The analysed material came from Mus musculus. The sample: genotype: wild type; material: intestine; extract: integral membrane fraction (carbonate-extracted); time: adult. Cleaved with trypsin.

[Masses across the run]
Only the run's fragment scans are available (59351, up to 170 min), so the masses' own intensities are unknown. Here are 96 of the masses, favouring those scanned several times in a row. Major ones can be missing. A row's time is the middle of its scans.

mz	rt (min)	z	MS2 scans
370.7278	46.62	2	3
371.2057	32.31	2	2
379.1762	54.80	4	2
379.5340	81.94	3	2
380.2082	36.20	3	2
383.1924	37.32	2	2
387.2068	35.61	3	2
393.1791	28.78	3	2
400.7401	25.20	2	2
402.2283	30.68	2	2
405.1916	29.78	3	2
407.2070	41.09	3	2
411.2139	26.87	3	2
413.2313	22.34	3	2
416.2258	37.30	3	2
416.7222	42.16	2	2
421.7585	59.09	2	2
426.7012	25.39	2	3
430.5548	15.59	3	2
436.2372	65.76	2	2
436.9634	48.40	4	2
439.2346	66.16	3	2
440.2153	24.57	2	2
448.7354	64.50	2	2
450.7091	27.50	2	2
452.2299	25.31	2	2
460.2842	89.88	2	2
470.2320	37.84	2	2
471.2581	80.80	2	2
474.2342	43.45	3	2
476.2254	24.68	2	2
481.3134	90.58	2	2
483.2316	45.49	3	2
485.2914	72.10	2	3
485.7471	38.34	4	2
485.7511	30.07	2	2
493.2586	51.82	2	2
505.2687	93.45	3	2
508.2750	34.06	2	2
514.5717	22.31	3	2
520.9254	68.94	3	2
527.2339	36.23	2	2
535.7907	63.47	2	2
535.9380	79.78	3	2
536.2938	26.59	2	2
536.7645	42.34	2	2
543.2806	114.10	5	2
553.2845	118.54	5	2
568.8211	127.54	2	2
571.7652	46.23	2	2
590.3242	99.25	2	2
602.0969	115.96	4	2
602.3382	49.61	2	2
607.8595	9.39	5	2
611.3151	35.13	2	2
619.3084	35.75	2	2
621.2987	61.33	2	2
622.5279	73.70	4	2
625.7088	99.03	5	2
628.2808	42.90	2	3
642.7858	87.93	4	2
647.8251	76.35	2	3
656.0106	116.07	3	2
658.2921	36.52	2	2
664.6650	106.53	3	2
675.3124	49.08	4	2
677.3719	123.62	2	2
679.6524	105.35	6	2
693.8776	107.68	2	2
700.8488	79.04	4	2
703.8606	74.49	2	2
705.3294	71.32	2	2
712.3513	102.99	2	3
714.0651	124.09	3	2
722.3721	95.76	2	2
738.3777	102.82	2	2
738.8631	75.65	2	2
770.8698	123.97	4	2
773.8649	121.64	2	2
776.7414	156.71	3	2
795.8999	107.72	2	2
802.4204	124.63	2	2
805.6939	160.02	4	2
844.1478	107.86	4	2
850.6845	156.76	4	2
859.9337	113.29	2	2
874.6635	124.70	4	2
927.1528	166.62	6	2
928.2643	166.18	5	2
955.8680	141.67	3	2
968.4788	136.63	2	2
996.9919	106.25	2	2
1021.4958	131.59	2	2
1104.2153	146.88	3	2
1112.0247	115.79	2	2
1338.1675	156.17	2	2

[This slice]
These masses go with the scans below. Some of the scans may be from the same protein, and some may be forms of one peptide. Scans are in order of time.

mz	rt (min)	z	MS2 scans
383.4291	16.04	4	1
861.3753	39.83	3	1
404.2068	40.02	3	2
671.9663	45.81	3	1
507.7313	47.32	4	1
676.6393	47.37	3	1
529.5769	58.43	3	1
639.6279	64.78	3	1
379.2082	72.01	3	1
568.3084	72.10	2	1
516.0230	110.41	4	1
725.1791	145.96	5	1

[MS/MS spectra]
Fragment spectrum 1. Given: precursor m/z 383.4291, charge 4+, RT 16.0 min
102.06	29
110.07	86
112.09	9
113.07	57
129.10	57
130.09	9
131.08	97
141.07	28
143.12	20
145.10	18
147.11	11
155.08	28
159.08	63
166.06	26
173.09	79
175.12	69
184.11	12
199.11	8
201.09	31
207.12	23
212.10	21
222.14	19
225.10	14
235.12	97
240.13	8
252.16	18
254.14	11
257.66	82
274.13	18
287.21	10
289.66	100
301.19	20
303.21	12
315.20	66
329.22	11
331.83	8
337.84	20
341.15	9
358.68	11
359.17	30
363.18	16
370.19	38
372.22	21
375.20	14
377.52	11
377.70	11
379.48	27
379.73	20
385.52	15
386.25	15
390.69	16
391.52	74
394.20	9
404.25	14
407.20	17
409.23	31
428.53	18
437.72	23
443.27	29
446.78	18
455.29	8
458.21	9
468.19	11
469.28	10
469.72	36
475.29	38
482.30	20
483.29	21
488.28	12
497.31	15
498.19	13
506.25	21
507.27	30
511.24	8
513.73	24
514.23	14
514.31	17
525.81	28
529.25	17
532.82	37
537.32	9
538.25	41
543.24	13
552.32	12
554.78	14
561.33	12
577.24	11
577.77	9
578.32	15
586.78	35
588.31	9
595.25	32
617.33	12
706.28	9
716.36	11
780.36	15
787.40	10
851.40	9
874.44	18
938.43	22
Peak identities: 175.12: y1 | 303.21: y2 | 507.27: y4 | 254.14: y4++ | 289.66: y5++ | 780.36: y7 | 390.69: y7++ | 851.40: y8 | 938.43: y9 | 469.72: y9++ | 538.25: y10++ | 359.17: y10+++ | 586.78: y11++ | 391.52: y11+++ | 458.21: y13+++ | 159.08: b2 | 386.25: y3-CH4SO | 443.27: y4-CH4SO | 222.14: y4-CH4SO++ | 514.31: y5-CH4SO | 257.66: y5-CH4SO++ | 716.36: y7-CH4SO | 787.40: y8-CH4SO | 874.44: y9-CH4SO | 437.72: y9-CH4SO++ | 506.25: y10-CH4SO++ | 529.25: y10-H2O++ | 554.78: y11-CH4SO++ | 577.77: y11-H2O++ | 141.07: b2-H2O | 212.10: b3-H2O | 341.15: b4-H2O | 468.19: b10-H2O++ | 131.08: a2 | 595.25: internal PHSASD | 102.06: imm E | 110.07: imm H | 112.09: imm R-NH3
Suggested sequence: GTAEPHSASDAGM(ox)KR 99%

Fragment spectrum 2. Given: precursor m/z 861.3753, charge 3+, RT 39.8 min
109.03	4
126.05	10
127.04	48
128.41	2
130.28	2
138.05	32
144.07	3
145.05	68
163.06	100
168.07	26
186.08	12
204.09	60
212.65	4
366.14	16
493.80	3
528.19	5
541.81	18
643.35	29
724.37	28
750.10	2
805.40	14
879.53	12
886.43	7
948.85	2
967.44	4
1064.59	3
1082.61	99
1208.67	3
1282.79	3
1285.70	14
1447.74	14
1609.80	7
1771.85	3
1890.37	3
Peak identities: nothing assigned
Suggested sequence: unidentified

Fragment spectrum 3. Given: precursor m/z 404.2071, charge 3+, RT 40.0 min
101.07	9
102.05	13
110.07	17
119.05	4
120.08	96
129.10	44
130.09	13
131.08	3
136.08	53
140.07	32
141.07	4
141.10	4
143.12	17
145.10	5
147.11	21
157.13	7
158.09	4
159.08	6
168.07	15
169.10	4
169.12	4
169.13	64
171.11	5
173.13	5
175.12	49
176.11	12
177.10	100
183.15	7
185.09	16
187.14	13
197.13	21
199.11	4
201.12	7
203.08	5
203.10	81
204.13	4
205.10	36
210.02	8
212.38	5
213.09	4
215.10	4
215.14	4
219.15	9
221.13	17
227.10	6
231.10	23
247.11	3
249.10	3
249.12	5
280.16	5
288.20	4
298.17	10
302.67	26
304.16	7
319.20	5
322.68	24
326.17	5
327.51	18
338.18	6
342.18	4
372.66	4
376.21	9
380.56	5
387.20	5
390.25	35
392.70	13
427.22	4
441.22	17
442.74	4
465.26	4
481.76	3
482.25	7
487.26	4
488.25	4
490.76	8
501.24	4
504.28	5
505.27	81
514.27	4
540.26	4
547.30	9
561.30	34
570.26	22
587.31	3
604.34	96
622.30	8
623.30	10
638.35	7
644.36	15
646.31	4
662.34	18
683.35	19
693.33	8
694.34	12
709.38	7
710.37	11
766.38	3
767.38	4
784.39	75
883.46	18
Peak identities: 175.12: y1 | 304.16: y2 | 441.22: y3 | 570.26: y4 | 683.35: y5 | 342.18: y5++ | 784.39: y6 | 392.70: y6++ | 883.46: y7 | 490.76: y8++ | 327.51: y8+++ | 231.10: b2 | 427.22: b4 | 158.09: y1-NH3 | 766.38: y6-H2O | 481.76: y8-H2O++ | 482.25: y8-NH3++ | 213.09: b2-H2O | 203.10: a2 | 280.16: internal PVT-H2O | 298.17: internal PVT | 326.17: internal EPV | 102.05: imm E | 110.07: imm H
Suggested sequence: TEPVTLEHER 99%

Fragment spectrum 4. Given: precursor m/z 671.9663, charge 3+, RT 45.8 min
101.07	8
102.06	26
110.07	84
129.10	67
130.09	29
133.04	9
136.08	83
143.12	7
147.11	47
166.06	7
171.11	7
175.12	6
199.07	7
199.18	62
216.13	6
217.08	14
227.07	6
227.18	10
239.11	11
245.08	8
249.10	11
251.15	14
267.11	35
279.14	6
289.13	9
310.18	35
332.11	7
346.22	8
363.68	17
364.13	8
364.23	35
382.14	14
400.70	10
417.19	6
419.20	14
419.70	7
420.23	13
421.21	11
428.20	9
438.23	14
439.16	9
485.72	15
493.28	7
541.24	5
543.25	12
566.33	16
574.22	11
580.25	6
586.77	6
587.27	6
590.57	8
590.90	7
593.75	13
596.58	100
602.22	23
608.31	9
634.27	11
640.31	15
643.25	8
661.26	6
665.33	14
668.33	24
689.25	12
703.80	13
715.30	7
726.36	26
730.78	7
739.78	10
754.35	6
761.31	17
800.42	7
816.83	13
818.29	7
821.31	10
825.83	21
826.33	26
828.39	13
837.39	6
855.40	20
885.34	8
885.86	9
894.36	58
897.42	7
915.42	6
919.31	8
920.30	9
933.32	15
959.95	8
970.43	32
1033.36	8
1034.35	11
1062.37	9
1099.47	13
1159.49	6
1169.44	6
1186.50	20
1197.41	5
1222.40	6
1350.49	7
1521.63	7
Peak identities: 147.11: y1 | 310.18: y2 | 438.23: y3 | 566.33: y4 | 726.36: y5 | 363.68: y5++ | 855.40: y6 | 428.20: y6++ | 970.43: y7 | 485.72: y7++ | 1099.47: y8 | 1186.50: y9 | 593.75: y9++ | 703.80: y11++ | 761.31: y12++ | 825.83: y13++ | 894.36: y14++ | 596.58: y14+++ | 634.27: y15+++ | 227.18: b2 | 364.23: b3 | 493.28: b4 | 608.31: b5 | 665.33: b6 | 828.39: b7 | 915.42: b8 | 1159.49: b10 | 580.25: b10++ | 129.10: y1-H2O | 130.09: y1-NH3 | 420.23: y3-H2O | 421.21: y3-NH3 | 837.39: y6-H2O | 419.20: y6-H2O++ | 541.24: y8-H2O++ | 816.83: y13-H2O++ | 346.22: b3-H2O | 199.18: a2 | 199.07: internal SE-H2O | 217.08: internal SE | 227.07: internal ED-H2O | 239.11: internal HE-CO | 245.08: internal ED | 249.10: internal HE-H2O | 251.15: internal IH | 267.11: internal HE | 289.13: internal C(cam)K | 332.11: internal SED | 382.14: internal HED | 417.19: internal C(cam)KQ | 439.16: internal HEDG | 101.07: imm Q | 102.06: imm E | 110.07: imm H | 133.04: imm C(cam) | 136.08: imm Y | 826.33: y13++ iso1
Suggested sequence: IIHEDGYSEDEC(cam)KQYK 99%

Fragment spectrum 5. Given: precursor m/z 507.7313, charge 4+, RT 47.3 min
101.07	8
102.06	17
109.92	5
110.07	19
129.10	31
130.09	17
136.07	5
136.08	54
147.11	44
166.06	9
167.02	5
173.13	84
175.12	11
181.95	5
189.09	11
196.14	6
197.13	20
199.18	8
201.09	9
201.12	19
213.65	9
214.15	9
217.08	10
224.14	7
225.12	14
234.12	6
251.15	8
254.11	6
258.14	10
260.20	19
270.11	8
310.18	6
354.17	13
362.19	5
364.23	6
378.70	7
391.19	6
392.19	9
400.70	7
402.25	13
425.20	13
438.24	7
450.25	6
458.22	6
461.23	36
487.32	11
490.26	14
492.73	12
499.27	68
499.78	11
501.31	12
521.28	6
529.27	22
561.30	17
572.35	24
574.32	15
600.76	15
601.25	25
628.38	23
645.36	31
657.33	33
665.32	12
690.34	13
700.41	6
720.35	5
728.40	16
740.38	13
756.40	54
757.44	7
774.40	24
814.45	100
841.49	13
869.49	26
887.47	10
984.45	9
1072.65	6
Compared with scan 4, the neutral mass is about 14.02 Da heavier. Recurring here: scan 4's b3, b6, y1, y2 and y3. Shifted by that mass, divided by the ion's charge: that scan's y5 to 740.38, y7 to 984.45, y7++ to 492.73, y9++ to 600.76, y14+++ to 601.25.
Peak identities: 147.11: y1 | 310.18: y2 | 438.24: y3 | 740.38: y5 | 984.45: y7 | 492.73: y7++ | 600.76: y9++ | 601.25: y14+++ | 364.23: b3 | 665.32: b6 | 458.22: b8++ | 129.10: y1-H2O | 130.09: y1-NH3 | 199.18: a2 | 101.07: imm Q | 102.06: imm E | 110.07: imm H | 136.08: imm Y
Suggested sequence: IIHEDGYSEDEC(cam)K(me)QYK 80%

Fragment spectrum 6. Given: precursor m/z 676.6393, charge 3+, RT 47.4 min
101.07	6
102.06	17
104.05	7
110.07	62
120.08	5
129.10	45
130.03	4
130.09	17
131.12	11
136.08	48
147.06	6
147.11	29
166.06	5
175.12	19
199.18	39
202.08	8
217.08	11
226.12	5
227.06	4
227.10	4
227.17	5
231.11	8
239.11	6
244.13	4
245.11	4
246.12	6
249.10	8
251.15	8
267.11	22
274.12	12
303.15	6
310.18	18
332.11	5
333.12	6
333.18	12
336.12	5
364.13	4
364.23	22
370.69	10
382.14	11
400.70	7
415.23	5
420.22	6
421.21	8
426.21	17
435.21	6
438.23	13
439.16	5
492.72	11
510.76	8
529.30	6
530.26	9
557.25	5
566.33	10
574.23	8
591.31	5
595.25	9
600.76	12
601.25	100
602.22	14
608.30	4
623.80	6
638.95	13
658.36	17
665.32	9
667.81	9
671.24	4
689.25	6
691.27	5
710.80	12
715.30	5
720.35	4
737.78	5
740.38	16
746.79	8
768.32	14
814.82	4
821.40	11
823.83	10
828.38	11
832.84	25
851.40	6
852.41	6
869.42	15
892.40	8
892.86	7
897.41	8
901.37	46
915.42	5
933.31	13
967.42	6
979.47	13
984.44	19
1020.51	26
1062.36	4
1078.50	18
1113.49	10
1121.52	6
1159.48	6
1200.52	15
Against scan 4, the neutral mass is about 14.02 Da heavier. Recurring here: that scan's b6, b7, b8, b10, y1, y2, y3 and y4. Moved by the same mass, divided by the ion's charge: scan 4's y5 to 740.38, y5++ to 370.69, y6 to 869.42, y6++ to 435.21, y7 to 984.44.
Peak identities: 147.11: y1 | 310.18: y2 | 438.23: y3 | 566.33: y4 | 740.38: y5 | 370.69: y5++ | 869.42: y6 | 435.21: y6++ | 984.44: y7 | 492.72: y7++ | 1113.49: y8 | 557.25: y8++ | 1200.52: y9 | 600.76: y9++ | 710.80: y11++ | 768.32: y12++ | 832.84: y13++ | 901.37: y14++ | 601.25: y14+++ | 638.95: y15+++ | 227.17: b2 | 364.23: b3 | 608.30: b5 | 665.32: b6 | 828.38: b7 | 915.42: b8 | 1159.48: b10 | 129.10: y1-H2O | 130.09: y1-NH3 | 420.22: y3-H2O | 421.21: y3-NH3 | 851.40: y6-H2O | 426.21: y6-H2O++ | 967.42: y7-NH3 | 823.83: y13-H2O++ | 892.86: y14-NH3++ | 897.41: b8-H2O | 199.18: a2 | 217.08: internal SE | 239.11: internal HE-CO | 249.10: internal HE-H2O | 251.15: internal IH | 267.11: internal HE | 303.15: internal C(pam)K | 332.11: internal SED | 336.12: internal DGY | 364.13: internal HED-H2O | 382.14: internal HED | 439.16: internal HEDG | 101.07: imm Q | 102.06: imm E | 110.07: imm H | 136.08: imm Y
Suggested sequence: IIHEDGYSEDEC(pam)KQYK 90%

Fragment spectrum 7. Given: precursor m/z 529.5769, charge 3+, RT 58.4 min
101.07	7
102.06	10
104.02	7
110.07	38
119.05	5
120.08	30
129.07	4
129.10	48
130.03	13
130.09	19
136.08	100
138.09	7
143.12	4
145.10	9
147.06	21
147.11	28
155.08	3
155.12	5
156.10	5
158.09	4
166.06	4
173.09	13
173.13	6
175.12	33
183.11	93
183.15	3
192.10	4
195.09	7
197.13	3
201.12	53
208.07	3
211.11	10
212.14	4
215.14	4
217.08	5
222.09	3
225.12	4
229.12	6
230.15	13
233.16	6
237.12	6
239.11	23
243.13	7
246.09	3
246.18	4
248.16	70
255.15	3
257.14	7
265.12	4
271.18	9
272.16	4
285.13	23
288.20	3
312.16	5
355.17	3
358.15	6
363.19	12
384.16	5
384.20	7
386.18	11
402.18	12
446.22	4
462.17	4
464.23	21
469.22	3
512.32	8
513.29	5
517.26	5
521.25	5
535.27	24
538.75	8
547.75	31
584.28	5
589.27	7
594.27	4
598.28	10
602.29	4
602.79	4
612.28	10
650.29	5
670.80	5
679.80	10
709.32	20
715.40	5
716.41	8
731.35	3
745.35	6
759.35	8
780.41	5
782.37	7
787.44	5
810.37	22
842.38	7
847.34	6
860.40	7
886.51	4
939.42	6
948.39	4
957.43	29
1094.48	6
Peak identities: 147.11: y1 | 248.16: y2 | 363.19: y3 | 464.23: y4 | 535.27: y5 | 709.32: y6 | 355.17: y6++ | 810.37: y7 | 957.43: y8 | 547.75: y9++ | 598.28: y10++ | 679.80: y11++ | 229.12: b2 | 129.10: y1-H2O | 130.09: y1-NH3 | 230.15: y2-H2O | 173.09: y3-H2O++ | 446.22: y4-H2O | 517.26: y5-H2O | 939.42: y8-H2O | 538.75: y9-H2O++ | 589.27: y10-H2O++ | 670.80: y11-H2O++ | 211.11: b2-H2O | 612.28: b5-H2O | 759.35: b6-H2O | 860.40: b7-H2O | 102.06: a1 | 201.12: a2 | 217.08: internal TD | 237.12: internal YT-CO | 239.11: internal TH | 246.09: internal C(pam)A | 257.14: internal HF-CO | 265.12: internal YT | 285.13: internal HF | 384.16: internal YTH-H2O | 386.18: internal THF | 402.18: internal YTH | 462.17: internal C(pam)ATD | 110.07: imm H | 120.08: imm F | 136.08: imm Y
Suggested sequence: EVYTHFTC(pam)ATDTK 90%

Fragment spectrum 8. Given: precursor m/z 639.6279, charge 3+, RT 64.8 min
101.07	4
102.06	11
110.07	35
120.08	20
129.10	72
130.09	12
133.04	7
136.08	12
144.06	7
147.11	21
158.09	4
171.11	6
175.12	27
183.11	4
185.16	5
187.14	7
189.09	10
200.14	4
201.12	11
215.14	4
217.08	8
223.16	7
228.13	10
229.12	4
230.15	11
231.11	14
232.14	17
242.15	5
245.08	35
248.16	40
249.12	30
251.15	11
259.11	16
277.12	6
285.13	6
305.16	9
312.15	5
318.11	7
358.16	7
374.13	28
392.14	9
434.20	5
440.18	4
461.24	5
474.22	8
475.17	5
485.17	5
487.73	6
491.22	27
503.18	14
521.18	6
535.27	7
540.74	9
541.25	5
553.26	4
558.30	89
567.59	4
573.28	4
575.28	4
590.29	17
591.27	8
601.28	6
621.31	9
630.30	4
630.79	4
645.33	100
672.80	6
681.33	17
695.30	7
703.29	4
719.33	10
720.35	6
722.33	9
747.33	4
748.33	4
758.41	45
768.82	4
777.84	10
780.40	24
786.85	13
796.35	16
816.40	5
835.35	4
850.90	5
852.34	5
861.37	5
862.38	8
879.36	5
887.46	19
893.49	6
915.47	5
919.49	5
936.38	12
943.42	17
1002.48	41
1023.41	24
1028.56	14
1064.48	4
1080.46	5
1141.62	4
Compared with scan 7, the neutral mass is about 330.15 Da heavier. Shared peaks include that scan's y1, y2 and y5.
Peak identities: 147.11: y1 | 248.16: y2 | 535.27: y5 | 695.30: y6 | 796.35: y7 | 943.42: y8 | 540.74: y9++ | 672.80: y11++ | 722.33: y12++ | 786.85: y13++ | 850.90: y14++ | 601.28: y15+++ | 217.08: b2 | 474.22: b4 | 487.73: b8++ | 777.84: b13++ | 835.35: b14++ | 129.10: y1-H2O | 130.09: y1-NH3 | 230.15: y2-H2O | 719.33: b6-NH3 | 189.09: a2 | 102.06: imm E | 110.07: imm H | 120.08: imm F | 133.04: imm C(cam) | 136.08: imm Y
Suggested sequence: DTKEVYTHFTC(cam)ATDTK 99%
Likely also present: EFDELSPSAQR (2+), giving 175.12: y1 | 277.12: b2 | 521.18: b4 | 558.30: y5 | 645.33: y6 | 758.41: y7 | 887.46: y8 | 1002.48: y9

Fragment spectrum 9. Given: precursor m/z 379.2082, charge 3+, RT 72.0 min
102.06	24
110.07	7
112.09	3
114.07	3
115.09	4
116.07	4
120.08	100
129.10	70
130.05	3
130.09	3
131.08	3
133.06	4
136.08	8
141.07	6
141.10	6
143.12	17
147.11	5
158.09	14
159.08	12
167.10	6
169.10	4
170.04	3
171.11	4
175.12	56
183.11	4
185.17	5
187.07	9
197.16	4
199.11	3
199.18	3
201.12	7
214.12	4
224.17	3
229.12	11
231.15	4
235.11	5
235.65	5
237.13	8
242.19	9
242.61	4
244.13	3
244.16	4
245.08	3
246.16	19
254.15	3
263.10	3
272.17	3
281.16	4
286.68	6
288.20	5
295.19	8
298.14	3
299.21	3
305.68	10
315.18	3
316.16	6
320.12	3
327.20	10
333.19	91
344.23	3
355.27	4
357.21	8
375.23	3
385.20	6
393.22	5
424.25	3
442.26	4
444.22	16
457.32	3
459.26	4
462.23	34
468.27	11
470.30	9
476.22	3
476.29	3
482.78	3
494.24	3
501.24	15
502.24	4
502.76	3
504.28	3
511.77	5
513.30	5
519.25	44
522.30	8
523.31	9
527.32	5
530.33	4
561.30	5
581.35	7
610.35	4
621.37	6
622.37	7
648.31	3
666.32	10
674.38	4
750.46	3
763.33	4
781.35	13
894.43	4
Peak identities: 175.12: y1 | 246.16: y2 | 333.19: y3 | 167.10: y3++ | 462.23: y4 | 519.25: y5 | 666.32: y6 | 781.35: y7 | 894.43: y8 | 511.77: y9++ | 242.19: b2 | 355.27: b3 | 470.30: b4 | 235.65: b4++ | 674.38: b6 | 158.09: y1-NH3 | 315.18: y3-H2O | 316.16: y3-NH3 | 444.22: y4-H2O | 501.24: y5-H2O | 648.31: y6-H2O | 763.33: y7-H2O | 502.76: y9-H2O++ | 224.17: b2-H2O | 131.08: internal SA-CO | 141.07: internal SA-H2O | 159.08: internal SA | 187.07: internal GE | 235.11: internal DF-CO | 263.10: internal DF | 320.12: internal DFG | 357.21: internal KID | 504.28: internal KIDF | 102.06: imm E | 112.09: imm R-NH3 | 120.08: imm F
Suggested sequence: LKIDFGESAR 99%
Likely also present: AVVDKVFLSR (3+), giving 171.11: b2 | 375.23: y3 | 513.30: b5 | 522.30: y4 | 621.37: y5

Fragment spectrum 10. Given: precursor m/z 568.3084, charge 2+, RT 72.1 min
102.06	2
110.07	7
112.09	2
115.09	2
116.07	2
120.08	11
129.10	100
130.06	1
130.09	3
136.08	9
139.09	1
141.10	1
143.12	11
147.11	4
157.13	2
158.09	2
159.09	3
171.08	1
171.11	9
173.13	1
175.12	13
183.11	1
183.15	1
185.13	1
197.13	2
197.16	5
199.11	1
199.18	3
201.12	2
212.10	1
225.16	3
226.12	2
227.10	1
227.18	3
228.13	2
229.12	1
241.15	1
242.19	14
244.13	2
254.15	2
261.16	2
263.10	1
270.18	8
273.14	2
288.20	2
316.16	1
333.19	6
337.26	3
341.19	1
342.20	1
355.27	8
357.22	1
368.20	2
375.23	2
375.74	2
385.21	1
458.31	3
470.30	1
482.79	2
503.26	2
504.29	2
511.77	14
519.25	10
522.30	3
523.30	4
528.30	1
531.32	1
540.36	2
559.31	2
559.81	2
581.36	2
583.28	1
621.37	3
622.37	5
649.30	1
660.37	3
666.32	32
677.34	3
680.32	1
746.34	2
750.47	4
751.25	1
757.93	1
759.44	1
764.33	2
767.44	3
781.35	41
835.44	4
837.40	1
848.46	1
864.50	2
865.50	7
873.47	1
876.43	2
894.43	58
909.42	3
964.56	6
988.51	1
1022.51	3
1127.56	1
Same neutral mass as scan 9, at another charge and at about the same time. The peaks in common include that scan's b4, y1, y3, y5, y6, y7, y8 and y9++.
Peak identities: 175.12: y1 | 333.19: y3 | 519.25: y5 | 666.32: y6 | 781.35: y7 | 894.43: y8 | 511.77: y9++ | 242.19: b2 | 355.27: b3 | 470.30: b4 | 158.09: y1-NH3 | 316.16: y3-NH3 | 649.30: y6-NH3 | 764.33: y7-NH3 | 876.43: y8-H2O | 503.26: y9-NH3++ | 225.16: b2-NH3 | 337.26: b3-H2O | 559.31: p-H2O++ | 201.12: internal ID-CO | 229.12: internal ID | 263.10: internal DF | 357.22: internal KID | 102.06: imm E | 112.09: imm R-NH3 | 120.08: imm F
Suggested sequence: LKIDFGESAR 99%
Likely also present: AVVDKVFLSR (2+), giving 171.11: b2 | 270.18: b3 | 375.23: y3 | 385.21: b4 | 522.30: y4 | 621.37: y5 | 864.50: y7

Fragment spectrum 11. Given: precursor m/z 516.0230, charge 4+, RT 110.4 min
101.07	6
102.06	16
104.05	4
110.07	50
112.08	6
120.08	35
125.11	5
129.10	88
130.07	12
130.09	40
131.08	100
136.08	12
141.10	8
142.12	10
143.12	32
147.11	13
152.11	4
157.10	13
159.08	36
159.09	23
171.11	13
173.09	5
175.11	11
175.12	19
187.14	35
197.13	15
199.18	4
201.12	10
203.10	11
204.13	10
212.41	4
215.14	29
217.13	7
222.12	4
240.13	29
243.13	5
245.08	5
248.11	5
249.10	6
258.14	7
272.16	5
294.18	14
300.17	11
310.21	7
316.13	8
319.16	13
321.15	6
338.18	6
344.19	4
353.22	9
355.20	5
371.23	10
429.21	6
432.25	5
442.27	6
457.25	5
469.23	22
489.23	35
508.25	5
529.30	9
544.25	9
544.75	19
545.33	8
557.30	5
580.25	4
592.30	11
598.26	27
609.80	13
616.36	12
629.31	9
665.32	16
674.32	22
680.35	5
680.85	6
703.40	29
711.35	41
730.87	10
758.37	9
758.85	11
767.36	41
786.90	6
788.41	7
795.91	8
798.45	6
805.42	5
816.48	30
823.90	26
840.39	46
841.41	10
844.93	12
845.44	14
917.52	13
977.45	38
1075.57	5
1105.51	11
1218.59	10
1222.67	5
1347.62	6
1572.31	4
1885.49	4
Peak identities: 147.11: y1 | 294.18: y2 | 457.25: y3 | 1075.57: y8 | 1222.67: y9 | 680.35: y10++ | 730.87: y11++ | 844.93: y13++ | 203.10: b2 | 129.10: y1-H2O | 130.09: y1-NH3 | 786.90: y12-NH3++ | 355.20: b4-H2O | 175.11: a2 | 102.06: imm E | 110.07: imm H | 120.08: imm F | 136.08: imm Y | 680.85: y10++ iso1 | 845.44: y13++ iso1
Suggested sequence: TTGIVETHFTFKELYFK 99%
Likely also present: SAEKLWELQHEIEMYR (4+), giving 159.08: b2 | 338.18: y2 | 469.23: y3 | 598.26: y4 | 711.35: y5 | 840.39: y6 | 977.45: y7 | 1105.51: y8 | 1218.59: y9

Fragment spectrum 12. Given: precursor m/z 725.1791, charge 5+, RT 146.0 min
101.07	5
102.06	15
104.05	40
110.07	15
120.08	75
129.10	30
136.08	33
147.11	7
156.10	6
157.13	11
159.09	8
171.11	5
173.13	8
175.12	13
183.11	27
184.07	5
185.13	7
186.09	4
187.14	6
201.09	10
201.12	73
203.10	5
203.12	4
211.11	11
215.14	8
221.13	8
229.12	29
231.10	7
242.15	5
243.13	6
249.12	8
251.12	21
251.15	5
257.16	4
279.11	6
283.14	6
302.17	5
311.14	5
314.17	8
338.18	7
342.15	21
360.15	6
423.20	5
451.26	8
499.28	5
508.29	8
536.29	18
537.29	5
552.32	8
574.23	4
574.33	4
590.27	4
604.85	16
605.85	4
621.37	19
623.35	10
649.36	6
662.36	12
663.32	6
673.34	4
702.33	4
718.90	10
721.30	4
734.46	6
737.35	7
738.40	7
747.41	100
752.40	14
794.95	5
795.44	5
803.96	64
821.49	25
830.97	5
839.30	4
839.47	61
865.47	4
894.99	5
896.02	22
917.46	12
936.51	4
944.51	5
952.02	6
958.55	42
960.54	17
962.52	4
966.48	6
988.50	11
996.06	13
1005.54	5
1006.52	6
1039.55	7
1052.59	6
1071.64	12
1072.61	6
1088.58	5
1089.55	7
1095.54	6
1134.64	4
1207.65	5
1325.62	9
Peak identities: 175.12: y1 | 338.18: y2 | 451.26: y3 | 621.37: y5 | 734.46: y6 | 821.49: y7 | 958.55: y8 | 1071.64: y9 | 604.85: y10++ | 662.36: y11++ | 718.90: y12++ | 747.41: y13++ | 803.96: y14++ | 839.47: y15++ | 896.02: y16++ | 960.54: y17++ | 996.06: y18++ | 1052.59: y19++ | 1207.65: y21++ | 962.52: y25+++ | 1005.54: y26+++ | 229.12: b2 | 360.15: b3 | 738.40: y13-H2O++ | 794.95: y14-H2O++ | 795.44: y14-NH3++ | 830.97: y15-NH3++ | 952.02: y17-NH3++ | 211.11: b2-H2O | 342.15: b3-H2O | 590.27: b5-H2O | 102.06: a1 | 201.12: a2 | 157.13: internal LA-CO | 171.11: internal LG | 185.13: internal LA | 203.10: internal TE-CO | 215.14: internal EL-CO | 221.13: internal FT-CO | 231.10: internal TE | 242.15: internal ALG | 243.13: internal EL | 249.12: internal FT | 251.12: internal MF-CO | 251.15: internal HL | 279.11: internal MF | 283.14: internal FY-CO | 311.14: internal FY | 314.17: internal LAE | 423.20: internal GLDH | 552.32: internal KFYL | 104.05: imm M | 110.07: imm H | 120.08: imm F | 136.08: imm Y
Suggested sequence: EVMFTEEDVKFYLAELALGLDHLHSLGIIYR 99%

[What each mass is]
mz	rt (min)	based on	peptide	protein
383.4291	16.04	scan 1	GTAEPHSASDAGM(ox)KR	Abhd12
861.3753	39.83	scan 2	unknown	-
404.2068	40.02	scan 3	TEPVTLEHER	Abhd12
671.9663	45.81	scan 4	IIHEDGYSEDEC(cam)KQYK	Gnai3
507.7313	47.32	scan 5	IIHEDGYSEDEC(cam)K(me)QYK (uncertain)	Gnai3, if the peptide is right
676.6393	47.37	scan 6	IIHEDGYSEDEC(pam)KQYK	Gnai3
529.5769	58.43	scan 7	EVYTHFTC(pam)ATDTK	Gnai3
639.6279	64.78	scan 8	DTKEVYTHFTC(cam)ATDTK	Gnai3
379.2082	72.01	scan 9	LKIDFGESAR	Gnai3
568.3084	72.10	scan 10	LKIDFGESAR	Gnai3
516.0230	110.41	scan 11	TTGIVETHFTFKELYFK	Gnai3
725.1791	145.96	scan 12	EVMFTEEDVKFYLAELALGLDHLHSLGIIYR	Rps6ka1

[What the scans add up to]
- Scans 1 and 3: 2 peptides of Lysophosphatidylserine lipase ABHD12 (Abhd12, Q99LR1). These scans cover residues 5-14 and 46-60 of its 398 residues.
- Scans 4, 6, 7, 8, 9, 10 and 11: 5 peptides of Guanine nucleotide-binding protein G(i) subunit alpha-3 (Gnai3, Q9DC51). These scans cover residues 55-70, 91-100, 181-197 and 315-330 of its 354 residues. Scan 5 may belong here too.